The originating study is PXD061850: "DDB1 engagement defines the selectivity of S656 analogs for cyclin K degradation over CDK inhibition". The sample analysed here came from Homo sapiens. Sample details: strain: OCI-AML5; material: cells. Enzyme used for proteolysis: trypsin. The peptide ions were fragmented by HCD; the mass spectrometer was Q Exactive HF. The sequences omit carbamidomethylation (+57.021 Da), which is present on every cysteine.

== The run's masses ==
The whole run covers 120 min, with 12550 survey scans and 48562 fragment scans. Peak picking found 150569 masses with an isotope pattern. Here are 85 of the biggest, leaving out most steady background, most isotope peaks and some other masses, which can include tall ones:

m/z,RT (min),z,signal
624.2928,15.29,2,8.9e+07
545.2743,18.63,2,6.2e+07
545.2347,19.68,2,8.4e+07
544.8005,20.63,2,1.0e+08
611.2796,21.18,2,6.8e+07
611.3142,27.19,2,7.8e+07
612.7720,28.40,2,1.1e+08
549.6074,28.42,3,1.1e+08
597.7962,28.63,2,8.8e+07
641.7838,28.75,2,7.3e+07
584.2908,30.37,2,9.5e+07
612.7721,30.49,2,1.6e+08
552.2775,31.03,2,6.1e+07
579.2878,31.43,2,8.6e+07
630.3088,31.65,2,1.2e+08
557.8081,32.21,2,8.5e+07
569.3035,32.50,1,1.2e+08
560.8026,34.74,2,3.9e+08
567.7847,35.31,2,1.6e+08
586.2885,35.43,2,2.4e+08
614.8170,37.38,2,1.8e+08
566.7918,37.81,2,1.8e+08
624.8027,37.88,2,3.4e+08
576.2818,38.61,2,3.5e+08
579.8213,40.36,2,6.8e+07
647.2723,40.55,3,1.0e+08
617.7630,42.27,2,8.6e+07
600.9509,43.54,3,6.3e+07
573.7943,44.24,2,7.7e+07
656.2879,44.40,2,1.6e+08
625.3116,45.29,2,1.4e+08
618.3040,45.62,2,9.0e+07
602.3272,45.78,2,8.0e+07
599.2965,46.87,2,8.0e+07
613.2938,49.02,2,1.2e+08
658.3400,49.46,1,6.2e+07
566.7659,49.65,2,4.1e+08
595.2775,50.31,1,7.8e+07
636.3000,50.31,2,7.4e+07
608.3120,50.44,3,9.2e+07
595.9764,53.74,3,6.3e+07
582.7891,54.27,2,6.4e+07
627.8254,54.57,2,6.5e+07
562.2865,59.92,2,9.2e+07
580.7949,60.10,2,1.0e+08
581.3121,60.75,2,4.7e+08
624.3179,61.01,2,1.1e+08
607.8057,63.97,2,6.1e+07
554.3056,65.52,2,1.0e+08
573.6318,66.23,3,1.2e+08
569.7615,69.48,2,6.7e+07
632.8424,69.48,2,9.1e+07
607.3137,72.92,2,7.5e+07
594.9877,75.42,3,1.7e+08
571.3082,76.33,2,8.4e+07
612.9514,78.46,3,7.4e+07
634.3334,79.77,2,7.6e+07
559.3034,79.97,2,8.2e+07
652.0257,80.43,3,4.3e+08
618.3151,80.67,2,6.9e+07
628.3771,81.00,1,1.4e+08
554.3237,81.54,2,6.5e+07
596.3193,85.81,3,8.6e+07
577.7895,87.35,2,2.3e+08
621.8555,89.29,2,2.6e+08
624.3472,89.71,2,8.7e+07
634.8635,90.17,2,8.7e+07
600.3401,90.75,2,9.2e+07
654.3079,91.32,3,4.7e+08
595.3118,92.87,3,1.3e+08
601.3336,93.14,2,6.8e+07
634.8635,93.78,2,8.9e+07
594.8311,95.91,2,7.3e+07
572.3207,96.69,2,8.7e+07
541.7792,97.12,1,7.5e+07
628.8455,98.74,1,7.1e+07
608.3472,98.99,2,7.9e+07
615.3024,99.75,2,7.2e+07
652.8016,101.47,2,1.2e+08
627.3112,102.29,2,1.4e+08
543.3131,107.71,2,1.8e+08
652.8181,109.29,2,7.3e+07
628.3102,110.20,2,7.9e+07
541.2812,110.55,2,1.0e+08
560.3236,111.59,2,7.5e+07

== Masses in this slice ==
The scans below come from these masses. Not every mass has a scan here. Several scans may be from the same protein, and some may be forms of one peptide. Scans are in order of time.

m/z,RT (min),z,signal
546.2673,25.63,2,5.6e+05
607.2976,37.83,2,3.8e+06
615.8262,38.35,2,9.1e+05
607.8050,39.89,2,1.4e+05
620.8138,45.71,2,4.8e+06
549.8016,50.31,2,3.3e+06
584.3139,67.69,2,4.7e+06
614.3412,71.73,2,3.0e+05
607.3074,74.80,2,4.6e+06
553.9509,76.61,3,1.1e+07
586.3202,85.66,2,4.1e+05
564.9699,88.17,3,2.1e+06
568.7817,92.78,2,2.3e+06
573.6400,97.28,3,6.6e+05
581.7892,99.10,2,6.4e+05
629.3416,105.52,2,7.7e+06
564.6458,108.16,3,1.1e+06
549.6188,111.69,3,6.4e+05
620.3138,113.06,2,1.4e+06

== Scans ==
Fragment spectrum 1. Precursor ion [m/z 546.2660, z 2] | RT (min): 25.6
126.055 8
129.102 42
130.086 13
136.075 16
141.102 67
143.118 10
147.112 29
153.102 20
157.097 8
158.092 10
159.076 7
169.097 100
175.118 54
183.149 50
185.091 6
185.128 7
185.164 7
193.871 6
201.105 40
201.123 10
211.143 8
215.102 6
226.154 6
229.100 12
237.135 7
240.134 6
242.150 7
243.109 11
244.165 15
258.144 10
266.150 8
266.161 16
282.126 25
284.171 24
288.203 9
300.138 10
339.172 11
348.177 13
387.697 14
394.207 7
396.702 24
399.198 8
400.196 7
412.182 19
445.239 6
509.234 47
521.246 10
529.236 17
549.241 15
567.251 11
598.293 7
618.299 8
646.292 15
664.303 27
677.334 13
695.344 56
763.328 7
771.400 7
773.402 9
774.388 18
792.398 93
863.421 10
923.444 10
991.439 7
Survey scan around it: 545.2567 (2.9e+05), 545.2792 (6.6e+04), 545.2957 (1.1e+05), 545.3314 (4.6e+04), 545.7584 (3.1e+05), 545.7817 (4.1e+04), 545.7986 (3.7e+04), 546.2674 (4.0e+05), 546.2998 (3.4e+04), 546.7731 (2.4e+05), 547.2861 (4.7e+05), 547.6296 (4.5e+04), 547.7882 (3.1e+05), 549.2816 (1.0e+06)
Identified fragments: y1 +K (147.112) | y2 +H (284.171) | y3 +D (399.198) | y5 +AQ (598.293) | y6 +P (695.344) | y6++ (348.177) | y7 +P (792.398) | y7++ (396.702) | y8 +M (923.444) | b2 +AP (169.097) | b3 +M (300.138) | y1-H2O (129.102) | y1-NH3 (130.086) | y2-H2O (266.161) | y6-H2O (677.334) | y6-H2O++ (339.172) | y7-H2O (774.388) | y7-H2O++ (387.697) | b3-H2O (282.126) | a2 (141.102) | internal-PM-CO (201.105) | internal-PM (229.100) | internal-PPA (266.150) | internal-PPAQ (394.207) | internal-PAQD (412.182) | internal-PPAQD (509.234) | internal-PAQDH (549.241) | internal-PPAQDH (646.292)
Top candidate: APMPPAQDHK
Est. probability: 90%
Also possible: none found

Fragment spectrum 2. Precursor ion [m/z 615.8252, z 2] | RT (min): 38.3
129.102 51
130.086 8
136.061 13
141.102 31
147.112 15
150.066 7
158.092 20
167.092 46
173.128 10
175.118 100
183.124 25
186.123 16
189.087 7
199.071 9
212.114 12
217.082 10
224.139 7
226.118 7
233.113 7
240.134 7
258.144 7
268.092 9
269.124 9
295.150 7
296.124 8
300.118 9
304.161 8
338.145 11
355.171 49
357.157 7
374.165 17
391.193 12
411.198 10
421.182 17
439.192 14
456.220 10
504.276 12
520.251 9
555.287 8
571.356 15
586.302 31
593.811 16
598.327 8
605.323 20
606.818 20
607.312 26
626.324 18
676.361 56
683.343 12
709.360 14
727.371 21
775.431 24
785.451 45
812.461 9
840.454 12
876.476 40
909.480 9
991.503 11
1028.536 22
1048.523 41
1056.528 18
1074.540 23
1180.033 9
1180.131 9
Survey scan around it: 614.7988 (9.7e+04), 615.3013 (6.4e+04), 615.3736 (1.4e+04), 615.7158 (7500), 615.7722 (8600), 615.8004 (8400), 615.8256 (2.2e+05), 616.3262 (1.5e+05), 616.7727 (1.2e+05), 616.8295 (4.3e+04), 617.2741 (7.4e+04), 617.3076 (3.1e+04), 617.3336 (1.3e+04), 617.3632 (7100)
Identified fragments: y1 +R (175.118) | y2 +E (304.161) | y3 +S (391.193) | y4 +L (504.276) | y5 +T (605.323) | y6 +A (676.361) | y7 +V (775.431) | y8 +T (876.476) | y9 +D (991.503) | y10 +G (1048.523) | b1 +[+26.0157]-R (183.124) | b3 +GD (355.171) | b4 +T (456.220) | b5 +V (555.287) | b6 +A (626.324) | b7 +T (727.371) | b8 +L (840.454) | b10 +SE (1056.528) | y1-NH3 (158.092) | y3-NH3 (374.165) | b3-NH3 (338.145) | b4-NH3 (439.192) | b7-H2O (709.360) | b9-H2O (909.480) | b10-NH3++ (520.251) | a6 (598.327) | a8 (812.461) | a10 (1028.536) | precursor-H2O++ (606.818) | precursor-NH3++ (607.312) | internal-DT-CO (189.087) | internal-DT-H2O (199.071) | internal-DT (217.082)
Top candidate: [+26.0157]-RGDTVATLSER
Est. probability: 90%
Also possible: none found

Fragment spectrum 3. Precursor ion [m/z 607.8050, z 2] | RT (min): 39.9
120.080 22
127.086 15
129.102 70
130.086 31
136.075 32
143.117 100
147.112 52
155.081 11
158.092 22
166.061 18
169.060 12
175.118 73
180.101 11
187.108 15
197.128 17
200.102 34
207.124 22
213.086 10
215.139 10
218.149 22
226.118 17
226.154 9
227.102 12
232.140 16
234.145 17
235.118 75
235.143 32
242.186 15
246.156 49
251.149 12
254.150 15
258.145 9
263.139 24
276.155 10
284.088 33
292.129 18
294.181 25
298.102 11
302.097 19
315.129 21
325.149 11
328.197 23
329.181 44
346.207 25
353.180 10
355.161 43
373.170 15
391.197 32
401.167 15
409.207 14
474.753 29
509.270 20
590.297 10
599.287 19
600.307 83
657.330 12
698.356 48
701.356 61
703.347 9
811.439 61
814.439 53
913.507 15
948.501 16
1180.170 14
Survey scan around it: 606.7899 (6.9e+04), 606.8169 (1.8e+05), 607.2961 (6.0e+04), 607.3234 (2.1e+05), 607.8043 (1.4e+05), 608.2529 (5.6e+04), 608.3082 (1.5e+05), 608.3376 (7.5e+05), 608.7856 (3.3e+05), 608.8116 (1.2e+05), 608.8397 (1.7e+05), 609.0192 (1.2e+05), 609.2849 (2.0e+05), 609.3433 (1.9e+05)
Identified fragments: y1 +R (175.118) | y2 +A (246.156) | y5 +PEQ (600.307) | y6 +T (701.356) | y7 +L (814.439) | y8 +V (913.507) | b3 +EGD (302.097) | b4 +V (401.167) | y1-NH3 (158.092) | b2-H2O (169.060) | b3-H2O (284.088) | a4 (373.170) | precursor-NH3++ (599.287) | internal-PEQ (355.161)
Top candidate: EGDVLTPEQAR
Est. probability: 99%
Also possible: none found

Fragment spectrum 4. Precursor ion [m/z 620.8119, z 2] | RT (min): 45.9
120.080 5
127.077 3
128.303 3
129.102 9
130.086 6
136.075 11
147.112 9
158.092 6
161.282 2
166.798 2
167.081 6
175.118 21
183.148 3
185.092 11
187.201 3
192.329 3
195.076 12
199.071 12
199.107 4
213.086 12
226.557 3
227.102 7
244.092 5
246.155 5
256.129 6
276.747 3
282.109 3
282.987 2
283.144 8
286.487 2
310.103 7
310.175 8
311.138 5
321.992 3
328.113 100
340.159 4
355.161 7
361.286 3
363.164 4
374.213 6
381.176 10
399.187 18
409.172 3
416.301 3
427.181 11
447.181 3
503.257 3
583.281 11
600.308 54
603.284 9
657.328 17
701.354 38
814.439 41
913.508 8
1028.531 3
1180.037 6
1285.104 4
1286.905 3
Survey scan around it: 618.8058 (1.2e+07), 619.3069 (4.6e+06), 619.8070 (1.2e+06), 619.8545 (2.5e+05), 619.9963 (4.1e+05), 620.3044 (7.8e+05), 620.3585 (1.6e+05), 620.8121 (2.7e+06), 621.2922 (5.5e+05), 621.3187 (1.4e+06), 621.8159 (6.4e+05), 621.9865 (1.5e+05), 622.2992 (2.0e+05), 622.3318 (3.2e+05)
Against scan 3, the neutral mass is about 26.01 Da heavier. Shared peaks include that scan's y1, y2, y5, y6, y7 and y8. Shifted by that mass: that scan's b3 to 328.113, b4 to 427.181.
Identified fragments: y1 +R (175.118) | y2 +A (246.155) | y3 +Q (374.213) | y4 +E (503.257) | y5 +P (600.308) | y6 +T (701.354) | y7 +L (814.439) | y8 +V (913.508) | y9 +D (1028.531) | b2 +[+26.0157]-EG (213.086) | b3 +D (328.113) | b4 +V (427.181) | y1-NH3 (158.092) | y5-NH3 (583.281) | b2-H2O (195.076) | b3-H2O (310.103) | b4-H2O (409.172) | a2 (185.092) | a4 (399.187) | internal-TP (199.107) | internal-PE (227.102) | internal-PEQ (355.161)
Top candidate: [+26.0157]-EGDVLTPEQAR
Est. probability: 80%
Also possible: none of these [20%]

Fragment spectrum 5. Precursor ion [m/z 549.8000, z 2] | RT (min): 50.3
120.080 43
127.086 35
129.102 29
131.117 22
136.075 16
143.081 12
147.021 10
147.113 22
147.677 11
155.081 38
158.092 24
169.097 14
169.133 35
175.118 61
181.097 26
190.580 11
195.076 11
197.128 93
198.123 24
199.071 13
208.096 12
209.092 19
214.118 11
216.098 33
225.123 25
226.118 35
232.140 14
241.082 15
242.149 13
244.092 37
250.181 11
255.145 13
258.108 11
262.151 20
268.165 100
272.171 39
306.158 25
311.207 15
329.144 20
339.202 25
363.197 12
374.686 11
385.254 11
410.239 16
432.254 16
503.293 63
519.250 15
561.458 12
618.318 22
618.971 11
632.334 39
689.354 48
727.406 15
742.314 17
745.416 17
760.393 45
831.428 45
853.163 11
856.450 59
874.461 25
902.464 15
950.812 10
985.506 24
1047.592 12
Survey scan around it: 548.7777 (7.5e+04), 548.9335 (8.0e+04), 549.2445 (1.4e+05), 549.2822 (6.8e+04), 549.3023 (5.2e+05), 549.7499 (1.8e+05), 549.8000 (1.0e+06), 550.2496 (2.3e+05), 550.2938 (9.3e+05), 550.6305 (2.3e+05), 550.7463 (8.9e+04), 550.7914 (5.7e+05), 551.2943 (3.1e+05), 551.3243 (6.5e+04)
Identified fragments: y1 +R (175.118) | y2 +G (232.140) | y4 +VT (432.254) | y5 +A (503.293) | y6 +D (618.318) | y7 +A (689.354) | y8 +A (760.393) | y9 +A (831.428) | y10 +A (902.464) | b2 +[+26.0157]-LG (197.128) | b3 +A (268.165) | b4 +A (339.202) | b5 +A (410.239) | y1-NH3 (158.092) | a2 (169.133) | a4 (311.207) | internal-AAA (214.118) | internal-AAD (258.108) | internal-AAAD (329.144)
Top candidate: [+26.0157]-LGAAAADAVTGR
Est. probability: 85%
Also possible: none of these [15%]

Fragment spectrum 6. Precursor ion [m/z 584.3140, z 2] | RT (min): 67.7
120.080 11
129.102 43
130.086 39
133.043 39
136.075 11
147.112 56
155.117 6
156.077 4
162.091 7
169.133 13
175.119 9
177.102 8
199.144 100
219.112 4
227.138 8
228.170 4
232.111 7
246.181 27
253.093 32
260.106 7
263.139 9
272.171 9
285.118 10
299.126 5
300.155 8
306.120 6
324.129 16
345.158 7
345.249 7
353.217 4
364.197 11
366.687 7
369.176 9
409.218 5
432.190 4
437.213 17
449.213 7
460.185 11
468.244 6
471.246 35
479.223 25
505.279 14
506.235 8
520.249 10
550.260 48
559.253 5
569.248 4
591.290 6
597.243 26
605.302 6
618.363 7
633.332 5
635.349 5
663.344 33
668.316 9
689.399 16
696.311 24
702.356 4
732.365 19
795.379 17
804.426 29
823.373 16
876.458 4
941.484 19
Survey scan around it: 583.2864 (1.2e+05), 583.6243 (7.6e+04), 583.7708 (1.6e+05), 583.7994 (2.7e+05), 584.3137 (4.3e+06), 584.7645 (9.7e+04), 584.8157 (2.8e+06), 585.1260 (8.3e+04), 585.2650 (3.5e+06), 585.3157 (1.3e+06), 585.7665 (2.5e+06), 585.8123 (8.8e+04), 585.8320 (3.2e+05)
Identified fragments: y1 +K (147.112) | y2 +V (246.181) | y3 +V (345.249) | y4 +C (505.279) | y5 +L (618.363) | y6 +A (689.399) | y7 +D (804.426) | y8 +H (941.484) | y8++ (471.246) | b2 +[+26.0157]-SL (227.138) | b3 +H (364.197) | b4 +D (479.223) | b5 +A (550.260) | b6 +L (663.344) | b7 +C (823.373) | y1-H2O (129.102) | y1-NH3 (130.086) | y2-H2O (228.170) | a2 (199.144) | a6 (635.349) | a7 (795.379) | internal-CV-CO (232.111) | internal-HD (253.093) | internal-CV (260.106) | internal-DAL (300.155) | internal-HDA (324.129) | internal-ALC (345.158) | internal-LHDA (437.213) | internal-DALC (460.185) | immonium C(cam) (133.043)
Top candidate: [+26.0157]-SLHDALCVVK
Est. probability: 90%
Also possible: none found

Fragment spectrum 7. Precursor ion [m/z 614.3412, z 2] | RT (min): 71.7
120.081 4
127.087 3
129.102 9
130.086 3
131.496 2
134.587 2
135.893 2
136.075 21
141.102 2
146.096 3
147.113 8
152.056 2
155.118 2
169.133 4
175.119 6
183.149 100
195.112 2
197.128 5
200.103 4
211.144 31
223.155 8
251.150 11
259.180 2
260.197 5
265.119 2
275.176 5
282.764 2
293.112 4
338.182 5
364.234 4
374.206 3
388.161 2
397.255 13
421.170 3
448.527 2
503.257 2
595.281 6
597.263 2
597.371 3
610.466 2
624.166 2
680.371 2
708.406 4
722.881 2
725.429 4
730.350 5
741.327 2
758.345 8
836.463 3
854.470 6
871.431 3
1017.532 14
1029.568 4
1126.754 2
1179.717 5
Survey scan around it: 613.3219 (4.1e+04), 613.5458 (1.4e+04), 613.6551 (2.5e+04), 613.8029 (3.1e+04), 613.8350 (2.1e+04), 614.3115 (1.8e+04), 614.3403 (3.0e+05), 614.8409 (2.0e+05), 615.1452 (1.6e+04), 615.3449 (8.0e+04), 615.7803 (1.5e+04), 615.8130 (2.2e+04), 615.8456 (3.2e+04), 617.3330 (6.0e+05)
Identified fragments: y1 +K (147.113) | y2 +I (260.197) | y3 +H (397.255) | y5 +SL (597.371) | y6 +Q (725.429) | y7 +E (854.470) | y8 +Y (1017.532) | b2 +[+26.0157]-AL (211.144) | b3 +Y (374.206) | y1-H2O (129.102) | y1-NH3 (130.086) | y6-NH3 (708.406) | y7-H2O (836.463) | a2 (183.149) | internal-LH-CO (223.155) | internal-LH (251.150) | internal-YE-CO (265.119) | internal-YE (293.112) | internal-SLH (338.182) | internal-LHI (364.234) | internal-YEQ (421.170) | immonium Y (136.075)
Top candidate: [+26.0157]-ALYEQSLHIK
Est. probability: 85%
Also possible: none of these [15%]

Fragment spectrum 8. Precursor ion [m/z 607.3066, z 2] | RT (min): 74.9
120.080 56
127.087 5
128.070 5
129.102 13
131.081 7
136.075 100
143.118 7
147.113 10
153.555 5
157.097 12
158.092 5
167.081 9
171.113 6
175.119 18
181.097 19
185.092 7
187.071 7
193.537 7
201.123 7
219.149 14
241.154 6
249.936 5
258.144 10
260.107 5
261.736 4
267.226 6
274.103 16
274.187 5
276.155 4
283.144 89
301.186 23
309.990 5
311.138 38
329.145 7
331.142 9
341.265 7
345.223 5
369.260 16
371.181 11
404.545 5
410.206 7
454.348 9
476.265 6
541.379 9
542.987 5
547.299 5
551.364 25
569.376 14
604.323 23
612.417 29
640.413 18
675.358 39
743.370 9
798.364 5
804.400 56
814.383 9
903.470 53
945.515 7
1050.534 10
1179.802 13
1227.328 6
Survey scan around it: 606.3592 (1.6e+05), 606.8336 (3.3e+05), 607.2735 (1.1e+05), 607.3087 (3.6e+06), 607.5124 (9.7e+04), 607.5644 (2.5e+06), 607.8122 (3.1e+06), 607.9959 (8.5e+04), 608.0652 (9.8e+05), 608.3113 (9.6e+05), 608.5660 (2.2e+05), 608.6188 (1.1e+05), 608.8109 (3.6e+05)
Identified fragments: y1 +R (175.119) | y2 +V (274.187) | y3 +A (345.223) | y4 +M (476.265) | y5 +A (547.299) | y6 +G (604.323) | y7 +A (675.358) | y8 +E (804.400) | y9 +V (903.470) | y10 +F (1050.534) | b2 +YF (311.138) | b3 +V (410.206) | y1-NH3 (158.092) | a2 (283.144) | internal-AV-CO (143.118) | internal-AV (171.113) | internal-GAM (260.107) | internal-EAGA (329.145) | internal-AGAM (331.142) | immonium F (120.080) | immonium Y (136.075)
Top candidate: YFVEAGAMAVR
Est. probability: 99%
Also possible: none found

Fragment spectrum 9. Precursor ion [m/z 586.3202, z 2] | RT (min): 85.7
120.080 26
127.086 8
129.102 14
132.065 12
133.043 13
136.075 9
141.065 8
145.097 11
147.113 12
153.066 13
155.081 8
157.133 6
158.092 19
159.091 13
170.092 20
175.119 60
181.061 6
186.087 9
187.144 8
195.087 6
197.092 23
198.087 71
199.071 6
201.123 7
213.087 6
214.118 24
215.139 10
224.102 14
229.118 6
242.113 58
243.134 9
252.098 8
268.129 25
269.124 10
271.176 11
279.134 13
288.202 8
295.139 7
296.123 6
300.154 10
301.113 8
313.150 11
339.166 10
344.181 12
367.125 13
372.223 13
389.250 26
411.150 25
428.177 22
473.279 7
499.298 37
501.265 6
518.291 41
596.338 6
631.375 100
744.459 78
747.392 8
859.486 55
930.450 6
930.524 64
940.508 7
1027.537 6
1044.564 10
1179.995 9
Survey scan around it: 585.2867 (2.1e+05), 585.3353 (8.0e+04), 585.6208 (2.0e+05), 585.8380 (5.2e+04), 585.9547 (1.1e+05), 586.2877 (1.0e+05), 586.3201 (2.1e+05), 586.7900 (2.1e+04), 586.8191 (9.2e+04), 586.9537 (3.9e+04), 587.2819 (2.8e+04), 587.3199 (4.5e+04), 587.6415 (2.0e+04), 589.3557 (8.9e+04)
Identified fragments: y1 +R (175.119) | y2 +L (288.202) | y3 +T (389.250) | y4 +E (518.291) | y5 +I (631.375) | y6 +I (744.459) | y7 +D (859.486) | y8 +A (930.524) | y9 +N (1044.564) | b2 +[+26.0157]-TN (242.113) | b3 +A (313.150) | b4 +D (428.177) | y1-NH3 (158.092) | y2-NH3 (271.176) | y3-NH3 (372.223) | y4-NH3 (501.265) | y9-NH3 (1027.537) | b2-H2O (224.102) | b3-H2O (295.139) | b3-NH3 (296.123) | b4-NH3 (411.150) | a2 (214.118) | internal-NA (186.087) | internal-TL-CO (187.144) | internal-DI-CO (201.123) | internal-TL (215.139) | internal-DI (229.118) | internal-IE (243.134) | internal-ADI (300.154) | internal-NAD (301.113) | internal-IET (344.181)
Top candidate: [+26.0157]-TNADIIETLR
Est. probability: 85%
Also possible: none of these [15%]

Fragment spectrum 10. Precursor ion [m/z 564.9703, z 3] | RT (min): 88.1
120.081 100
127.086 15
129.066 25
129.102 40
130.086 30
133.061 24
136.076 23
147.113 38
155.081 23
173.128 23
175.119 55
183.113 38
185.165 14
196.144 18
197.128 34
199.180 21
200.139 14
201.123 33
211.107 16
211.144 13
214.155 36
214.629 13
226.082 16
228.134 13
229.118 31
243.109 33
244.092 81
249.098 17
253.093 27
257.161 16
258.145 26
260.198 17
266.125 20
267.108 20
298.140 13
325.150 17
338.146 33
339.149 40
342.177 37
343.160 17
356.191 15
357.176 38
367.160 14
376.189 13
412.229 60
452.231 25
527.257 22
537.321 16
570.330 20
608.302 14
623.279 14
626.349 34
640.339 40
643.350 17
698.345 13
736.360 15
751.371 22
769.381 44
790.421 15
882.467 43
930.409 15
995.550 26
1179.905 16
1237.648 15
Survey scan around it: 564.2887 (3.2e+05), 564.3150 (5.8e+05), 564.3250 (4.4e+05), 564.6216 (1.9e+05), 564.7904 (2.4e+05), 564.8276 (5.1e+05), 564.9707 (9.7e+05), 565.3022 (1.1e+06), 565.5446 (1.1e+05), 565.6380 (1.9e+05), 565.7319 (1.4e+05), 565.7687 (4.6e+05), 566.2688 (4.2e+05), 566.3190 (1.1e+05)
Identified fragments: y1 +K (147.113) | y3 +HQ (412.229) | y4 +D (527.257) | y5 +L (640.339) | y6 +E (769.381) | y7 +L (882.467) | y8 +L (995.550) | y10 +NQ (1237.648) | b2 +ID (229.118) | b3 +Q (357.176) | b6 +VNQ (698.345) | y1-H2O (129.102) | y1-NH3 (130.086) | y2-H2O (257.161) | y2-NH3 (258.145) | y6-H2O (751.371) | y6-H2O++ (376.189) | b2-H2O (211.107) | a2 (201.123) | internal-QVN (342.177) | internal-DQV (343.160) | internal-NQL (356.191)
Top candidate: IDQVNQLLELDHQK
Est. probability: 99%
Also possible: none found

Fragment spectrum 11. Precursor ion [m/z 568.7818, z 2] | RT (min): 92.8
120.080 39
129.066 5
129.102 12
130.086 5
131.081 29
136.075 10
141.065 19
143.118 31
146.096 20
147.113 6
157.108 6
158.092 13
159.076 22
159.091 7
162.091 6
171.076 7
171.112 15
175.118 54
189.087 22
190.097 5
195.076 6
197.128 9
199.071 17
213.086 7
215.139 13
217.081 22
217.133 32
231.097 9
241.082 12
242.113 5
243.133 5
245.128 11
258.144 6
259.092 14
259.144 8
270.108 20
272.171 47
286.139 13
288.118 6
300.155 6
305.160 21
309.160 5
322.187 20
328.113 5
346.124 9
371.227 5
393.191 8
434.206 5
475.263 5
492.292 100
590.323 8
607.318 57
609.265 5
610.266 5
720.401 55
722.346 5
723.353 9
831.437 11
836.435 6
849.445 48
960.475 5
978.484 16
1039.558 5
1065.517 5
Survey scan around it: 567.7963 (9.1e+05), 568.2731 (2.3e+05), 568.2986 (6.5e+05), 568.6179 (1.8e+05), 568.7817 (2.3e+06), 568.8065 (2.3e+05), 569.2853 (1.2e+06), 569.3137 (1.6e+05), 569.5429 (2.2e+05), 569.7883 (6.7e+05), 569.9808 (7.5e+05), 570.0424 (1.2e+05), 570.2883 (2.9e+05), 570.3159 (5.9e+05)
Identified fragments: y1 +R (175.118) | y2 +F (322.187) | y4 +GL (492.292) | y5 +D (607.318) | y6 +L (720.401) | y7 +E (849.445) | y8 +E (978.484) | y9 +S (1065.517) | b2 +AS (159.076) | b3 +E (288.118) | y1-H2O (157.108) | y1-NH3 (158.092) | y2-NH3 (305.160) | y4-NH3 (475.263) | y7-H2O (831.437) | y8-H2O (960.475) | b2-H2O (141.065) | b3-H2O (270.108) | a2 (131.081) | internal-GL-CO (143.118) | internal-GL (171.112) | internal-SE-CO (189.087) | internal-SE-H2O (199.071) | internal-EL-CO (215.139) | internal-SE (217.081) | internal-EE-CO (231.097) | internal-EE-H2O (241.082) | internal-EL (243.133) | internal-EE (259.092) | internal-LDG (286.139) | internal-SEE-H2O (328.113) | internal-SEE (346.124) | immonium F (120.080)
Top candidate: ASEELDGLFR
Est. probability: 99%
Also possible: none found

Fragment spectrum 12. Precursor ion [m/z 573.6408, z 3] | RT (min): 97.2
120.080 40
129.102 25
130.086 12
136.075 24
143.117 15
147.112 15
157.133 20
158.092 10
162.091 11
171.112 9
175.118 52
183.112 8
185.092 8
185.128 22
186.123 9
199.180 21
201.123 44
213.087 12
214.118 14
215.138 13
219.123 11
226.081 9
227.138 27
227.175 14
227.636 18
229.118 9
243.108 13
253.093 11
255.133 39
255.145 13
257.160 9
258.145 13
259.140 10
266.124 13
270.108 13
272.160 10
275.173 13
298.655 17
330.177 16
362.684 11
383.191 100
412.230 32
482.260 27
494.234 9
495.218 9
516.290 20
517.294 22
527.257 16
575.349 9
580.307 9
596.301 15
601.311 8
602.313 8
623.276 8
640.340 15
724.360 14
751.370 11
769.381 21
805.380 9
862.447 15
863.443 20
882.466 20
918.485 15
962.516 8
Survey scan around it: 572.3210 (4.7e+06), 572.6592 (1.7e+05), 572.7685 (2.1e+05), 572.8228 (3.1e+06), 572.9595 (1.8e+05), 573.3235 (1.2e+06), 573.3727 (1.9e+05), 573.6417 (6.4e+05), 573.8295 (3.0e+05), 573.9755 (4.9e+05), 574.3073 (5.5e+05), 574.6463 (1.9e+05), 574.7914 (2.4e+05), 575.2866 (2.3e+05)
Relative to scan 10, this peptide measures about 26.01 Da heavier. Recurring here: scan 10's y1, y3, y4, y5, y6 and y7. Moved by the same mass: scan 10's b2 to 255.133, b3 to 383.191, b6 to 724.360.
Identified fragments: y1 +K (147.112) | y2 +Q (275.173) | y3 +H (412.230) | y4 +D (527.257) | y5 +L (640.340) | y6 +E (769.381) | y7 +L (882.466) | b2 +[+26.0157]-ID (255.133) | b3 +Q (383.191) | b4 +V (482.260) | b5 +N (596.301) | b6 +Q (724.360) | y1-H2O (129.102) | y1-NH3 (130.086) | y2-H2O (257.160) | y2-NH3 (258.145) | y6-H2O (751.370) | a2 (227.138) | internal-LDHQ (494.234) | internal-ELDH (495.218)
Top candidate: [+26.0157]-IDQVNQLLELDHQK
Est. probability: 90%
Also possible: none found

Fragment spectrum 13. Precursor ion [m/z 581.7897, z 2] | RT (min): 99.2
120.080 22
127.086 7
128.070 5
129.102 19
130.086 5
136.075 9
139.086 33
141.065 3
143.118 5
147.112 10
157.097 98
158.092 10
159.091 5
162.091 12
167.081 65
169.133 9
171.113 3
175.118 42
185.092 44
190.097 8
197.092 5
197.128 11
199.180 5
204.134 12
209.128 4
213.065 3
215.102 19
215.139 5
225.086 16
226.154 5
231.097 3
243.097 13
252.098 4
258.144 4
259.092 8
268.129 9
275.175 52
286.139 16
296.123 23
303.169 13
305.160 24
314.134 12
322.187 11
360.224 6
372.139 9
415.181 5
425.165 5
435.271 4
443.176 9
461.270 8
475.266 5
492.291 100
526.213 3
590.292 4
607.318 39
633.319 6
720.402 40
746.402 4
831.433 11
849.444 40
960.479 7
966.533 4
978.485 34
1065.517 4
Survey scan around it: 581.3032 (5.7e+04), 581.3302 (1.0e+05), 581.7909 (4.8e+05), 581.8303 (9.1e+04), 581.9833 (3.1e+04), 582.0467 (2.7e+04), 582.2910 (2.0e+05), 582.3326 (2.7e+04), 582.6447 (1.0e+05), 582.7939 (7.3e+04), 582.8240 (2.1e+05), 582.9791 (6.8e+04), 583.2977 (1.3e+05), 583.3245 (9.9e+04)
Against scan 11, the neutral mass is about 26.02 Da heavier. Shared peaks include that scan's y1, y2, y4, y5, y6, y7, y8 and y9. Moved by the same mass: scan 11's b2 to 185.092, b3 to 314.134.
Identified fragments: y1 +R (175.118) | y2 +F (322.187) | y3 +L (435.271) | y4 +G (492.291) | y5 +D (607.318) | y6 +L (720.402) | y7 +E (849.444) | y8 +E (978.485) | y9 +S (1065.517) | b2 +[+26.0157]-AS (185.092) | b3 +E (314.134) | b4 +E (443.176) | y1-NH3 (158.092) | y2-NH3 (305.160) | y4-NH3 (475.266) | y5-NH3 (590.292) | y7-H2O (831.433) | y8-H2O (960.479) | b2-H2O (167.081) | b3-H2O (296.123) | b4-H2O (425.165) | a2 (157.097) | a3 (286.139) | a4 (415.181) | internal-GL-CO (143.118) | internal-GL (171.113) | internal-EE-CO (231.097) | internal-EE (259.092) | immonium F (120.080)
Top candidate: [+26.0157]-ASEELDGLFR
Est. probability: 85%
Also possible: none of these [15%]

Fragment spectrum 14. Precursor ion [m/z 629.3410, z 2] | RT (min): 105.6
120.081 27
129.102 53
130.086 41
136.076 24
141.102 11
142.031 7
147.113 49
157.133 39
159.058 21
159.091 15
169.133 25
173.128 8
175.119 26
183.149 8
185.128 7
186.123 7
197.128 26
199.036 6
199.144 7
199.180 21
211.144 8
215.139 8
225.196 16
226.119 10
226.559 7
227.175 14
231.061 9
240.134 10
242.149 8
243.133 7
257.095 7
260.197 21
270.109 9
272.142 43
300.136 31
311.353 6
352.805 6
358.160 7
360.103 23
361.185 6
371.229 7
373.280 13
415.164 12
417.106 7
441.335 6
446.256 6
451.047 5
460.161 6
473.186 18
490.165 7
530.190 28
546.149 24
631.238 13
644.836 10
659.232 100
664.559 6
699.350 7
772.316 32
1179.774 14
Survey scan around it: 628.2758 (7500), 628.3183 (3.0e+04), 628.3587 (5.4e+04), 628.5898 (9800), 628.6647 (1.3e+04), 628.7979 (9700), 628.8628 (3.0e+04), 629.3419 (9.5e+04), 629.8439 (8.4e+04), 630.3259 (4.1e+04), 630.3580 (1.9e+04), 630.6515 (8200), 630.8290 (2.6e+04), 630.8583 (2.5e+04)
Identified fragments: y1 +K (147.113) | y2 +I (260.197) | y3 +L (373.280) | b2 +[+26.0157]-IC (300.136) | b3 +D (415.164) | b4 +D (530.190) | b5 +E (659.232) | b6 +L (772.316) | y1-H2O (129.102) | y1-NH3 (130.086) | a2 (272.142) | a5 (631.238) | internal-DEL (358.160) | internal-DDE (360.103) | internal-DDEL (473.186)
Top candidate: [+26.0157]-ICDDELILIK
Est. probability: 90%
Also possible: none found

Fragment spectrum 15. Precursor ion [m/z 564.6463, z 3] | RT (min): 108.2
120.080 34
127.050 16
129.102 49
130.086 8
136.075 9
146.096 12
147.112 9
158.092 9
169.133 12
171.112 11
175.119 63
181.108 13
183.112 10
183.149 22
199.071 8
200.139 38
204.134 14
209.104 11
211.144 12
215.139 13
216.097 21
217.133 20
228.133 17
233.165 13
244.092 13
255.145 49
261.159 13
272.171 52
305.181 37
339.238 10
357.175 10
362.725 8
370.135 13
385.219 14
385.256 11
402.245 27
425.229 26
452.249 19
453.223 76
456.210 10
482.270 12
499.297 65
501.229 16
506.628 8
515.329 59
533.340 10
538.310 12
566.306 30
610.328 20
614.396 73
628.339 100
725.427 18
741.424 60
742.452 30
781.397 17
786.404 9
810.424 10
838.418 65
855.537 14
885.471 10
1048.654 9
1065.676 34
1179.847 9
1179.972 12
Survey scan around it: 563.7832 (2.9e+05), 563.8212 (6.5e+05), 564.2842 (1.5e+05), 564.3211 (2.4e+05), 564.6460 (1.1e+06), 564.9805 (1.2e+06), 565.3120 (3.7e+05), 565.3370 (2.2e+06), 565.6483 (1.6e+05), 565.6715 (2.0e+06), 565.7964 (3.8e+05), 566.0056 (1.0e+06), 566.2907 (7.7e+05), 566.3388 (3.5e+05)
Identified fragments: y1 +R (175.119) | y2 +P (272.171) | y3 +I (385.256) | y4 +N (499.297) | y5 +E (628.339) | y6 +L (741.424) | b4 (453.223) | b5 +I (566.306) | b8 +TGG (781.397) | b9 +G (838.418) | y1-NH3 (158.092) | y2-NH3 (255.145) | y4-NH3 (482.270) | y5-H2O (610.328) | a2 (217.133) | a4 (425.229) | a5 (538.310) | a9 (810.424) | internal-GL (171.112) | internal-AH-CO (181.108) | internal-IP-CO (183.149) | internal-NI-CO (200.139) | internal-AH (209.104) | internal-IP (211.144) | internal-IT (215.139) | internal-TGG (216.097) | internal-NI (228.133) | internal-EN (244.092) | internal-LEN (357.175) | immonium F (120.080)
Top candidate: [+26.0157]-AFAHITGGGLLENIPR
Est. probability: 85%
Also possible: none of these [15%]

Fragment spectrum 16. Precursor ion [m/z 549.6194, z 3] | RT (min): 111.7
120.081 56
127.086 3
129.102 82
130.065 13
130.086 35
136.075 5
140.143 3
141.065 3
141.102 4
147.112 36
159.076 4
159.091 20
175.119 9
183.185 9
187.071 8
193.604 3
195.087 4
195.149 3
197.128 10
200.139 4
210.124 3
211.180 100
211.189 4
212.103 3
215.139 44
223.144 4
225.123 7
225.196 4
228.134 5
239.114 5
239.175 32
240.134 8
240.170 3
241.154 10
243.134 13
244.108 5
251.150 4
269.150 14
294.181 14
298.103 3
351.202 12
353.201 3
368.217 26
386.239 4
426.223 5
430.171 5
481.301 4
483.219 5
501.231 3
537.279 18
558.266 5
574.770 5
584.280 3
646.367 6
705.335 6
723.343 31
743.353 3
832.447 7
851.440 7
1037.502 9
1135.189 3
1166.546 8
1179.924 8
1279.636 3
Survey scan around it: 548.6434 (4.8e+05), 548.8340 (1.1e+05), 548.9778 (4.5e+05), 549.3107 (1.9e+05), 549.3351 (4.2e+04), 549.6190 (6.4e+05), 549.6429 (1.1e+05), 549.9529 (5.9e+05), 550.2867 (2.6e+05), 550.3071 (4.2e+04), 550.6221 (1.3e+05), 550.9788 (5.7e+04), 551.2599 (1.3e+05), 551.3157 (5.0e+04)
Identified fragments: y1 +K (147.112) | y2 +F (294.181) | y3 +G (351.202) | y4 +W (537.279) | y6 +GE (723.343) | y7 +K (851.440) | y7++ (426.223) | y9 +GE (1037.502) | y10 +E (1166.546) | y11 +L (1279.636) | b2 +[+26.0157]-VL (239.175) | b3 +E (368.217) | b4 +L (481.301) | y1-H2O (129.102) | y1-NH3 (130.086) | y6-H2O (705.335) | y10-H2O++ (574.770) | a2 (211.180) | internal-EG-CO (159.076) | internal-EG (187.071) | internal-LE-CO (215.139) | internal-LE-H2O (225.123) | internal-LE (243.134) | internal-WG (244.108) | internal-GEWG (430.171) | immonium F (120.081) | immonium W (159.091)
Top candidate: [+26.0157]-VLELEGEKGEWGFK
Est. probability: 90%
Also possible: none found

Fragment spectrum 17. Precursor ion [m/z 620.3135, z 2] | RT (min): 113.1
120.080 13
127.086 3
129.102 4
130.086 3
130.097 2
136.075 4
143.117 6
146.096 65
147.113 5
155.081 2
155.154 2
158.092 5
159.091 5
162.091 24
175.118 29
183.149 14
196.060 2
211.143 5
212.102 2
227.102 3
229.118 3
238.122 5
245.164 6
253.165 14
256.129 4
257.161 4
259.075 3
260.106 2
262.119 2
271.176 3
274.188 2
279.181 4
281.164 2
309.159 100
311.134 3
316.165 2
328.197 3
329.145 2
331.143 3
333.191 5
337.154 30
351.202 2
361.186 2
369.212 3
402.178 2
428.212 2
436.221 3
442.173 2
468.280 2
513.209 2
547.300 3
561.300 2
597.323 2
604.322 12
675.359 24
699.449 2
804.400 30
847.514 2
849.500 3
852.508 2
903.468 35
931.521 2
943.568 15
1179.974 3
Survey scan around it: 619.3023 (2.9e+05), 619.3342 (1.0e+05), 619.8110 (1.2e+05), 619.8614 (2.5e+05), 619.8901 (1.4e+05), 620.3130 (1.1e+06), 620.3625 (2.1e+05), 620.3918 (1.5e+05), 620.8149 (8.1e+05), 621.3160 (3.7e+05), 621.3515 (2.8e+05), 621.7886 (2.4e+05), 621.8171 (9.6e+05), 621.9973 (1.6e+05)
Relative to scan 8, the neutral mass is about 26.01 Da heavier. Shared peaks include scan 8's y1, y2, y5, y6, y7, y8 and y9. Shifted by that mass: scan 8's b2 to 337.154, b3 to 436.221.
Identified fragments: y1 +R (175.118) | y2 +V (274.188) | y5 +AMA (547.300) | y6 +G (604.322) | y7 +A (675.359) | y8 +E (804.400) | y9 +V (903.468) | b2 +[+26.0157]-YF (337.154) | b3 +V (436.221) | y1-NH3 (158.092) | y2-NH3 (257.161) | y3-NH3 (328.197) | a1 (162.091) | a2 (309.159) | internal-VE (229.118) | internal-GAM (260.106) | internal-EAGA (329.145) | internal-AGAM (331.143) | immonium F (120.080) | immonium Y (136.075)
Top candidate: [+26.0157]-YFVEAGAMAVR
Est. probability: 85%
Also possible: none of these [15%]

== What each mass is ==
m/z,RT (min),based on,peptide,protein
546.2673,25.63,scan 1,APMPPAQDHK,GART
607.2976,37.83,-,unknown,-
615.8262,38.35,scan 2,[+26.0157]-RGDTVATLSER,GART
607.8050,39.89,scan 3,EGDVLTPEQAR,MRTO4
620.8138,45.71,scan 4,[+26.0157]-EGDVLTPEQAR (uncertain),"MRTO4, if the peptide is right"
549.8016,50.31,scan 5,[+26.0157]-LGAAAADAVTGR,WNK1
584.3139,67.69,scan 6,[+26.0157]-SLHDALCVVK,TCP1
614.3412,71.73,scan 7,[+26.0157]-ALYEQSLHIK,COPS2
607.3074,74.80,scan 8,YFVEAGAMAVR,TCP1
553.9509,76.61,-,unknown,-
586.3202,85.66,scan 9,[+26.0157]-TNADIIETLR,MEF2D
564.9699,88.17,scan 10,IDQVNQLLELDHQK,COPS2
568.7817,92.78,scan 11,ASEELDGLFR,MEF2D
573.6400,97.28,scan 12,[+26.0157]-IDQVNQLLELDHQK,COPS2
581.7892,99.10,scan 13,[+26.0157]-ASEELDGLFR,MEF2D
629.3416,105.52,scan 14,[+26.0157]-ICDDELILIK,TCP1
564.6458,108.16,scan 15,[+26.0157]-AFAHITGGGLLENIPR,GART
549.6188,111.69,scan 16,[+26.0157]-VLELEGEKGEWGFK,COPS2
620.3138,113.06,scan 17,[+26.0157]-YFVEAGAMAVR,TCP1

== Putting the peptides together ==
- Scans 1, 2 and 15: 3 peptides of Trifunctional purine biosynthetic protein adenosine-3 (GART, P22102). These scans cover residues 210-219, 677-692 and 965-975 of its 1010 residues.
- Scans 6, 8, 14 and 17: 3 peptides of T-complex protein 1 subunit alpha (TCP1, P17987). These scans cover residues 299-309, 356-365 and 391-400 of its 556 residues.
- Scans 7, 10, 12 and 16: 3 peptides of COP9 signalosome complex subunit 2 (COPS2, P61201). These scans cover residues 57-70, 216-225 and 402-415 of its 443 residues.
- Scans 9, 11 and 13: 2 peptides of Myocyte-specific enhancer factor 2D (MEF2D, Q14814). These scans cover residues 80-89 and 120-129 of its 521 residues.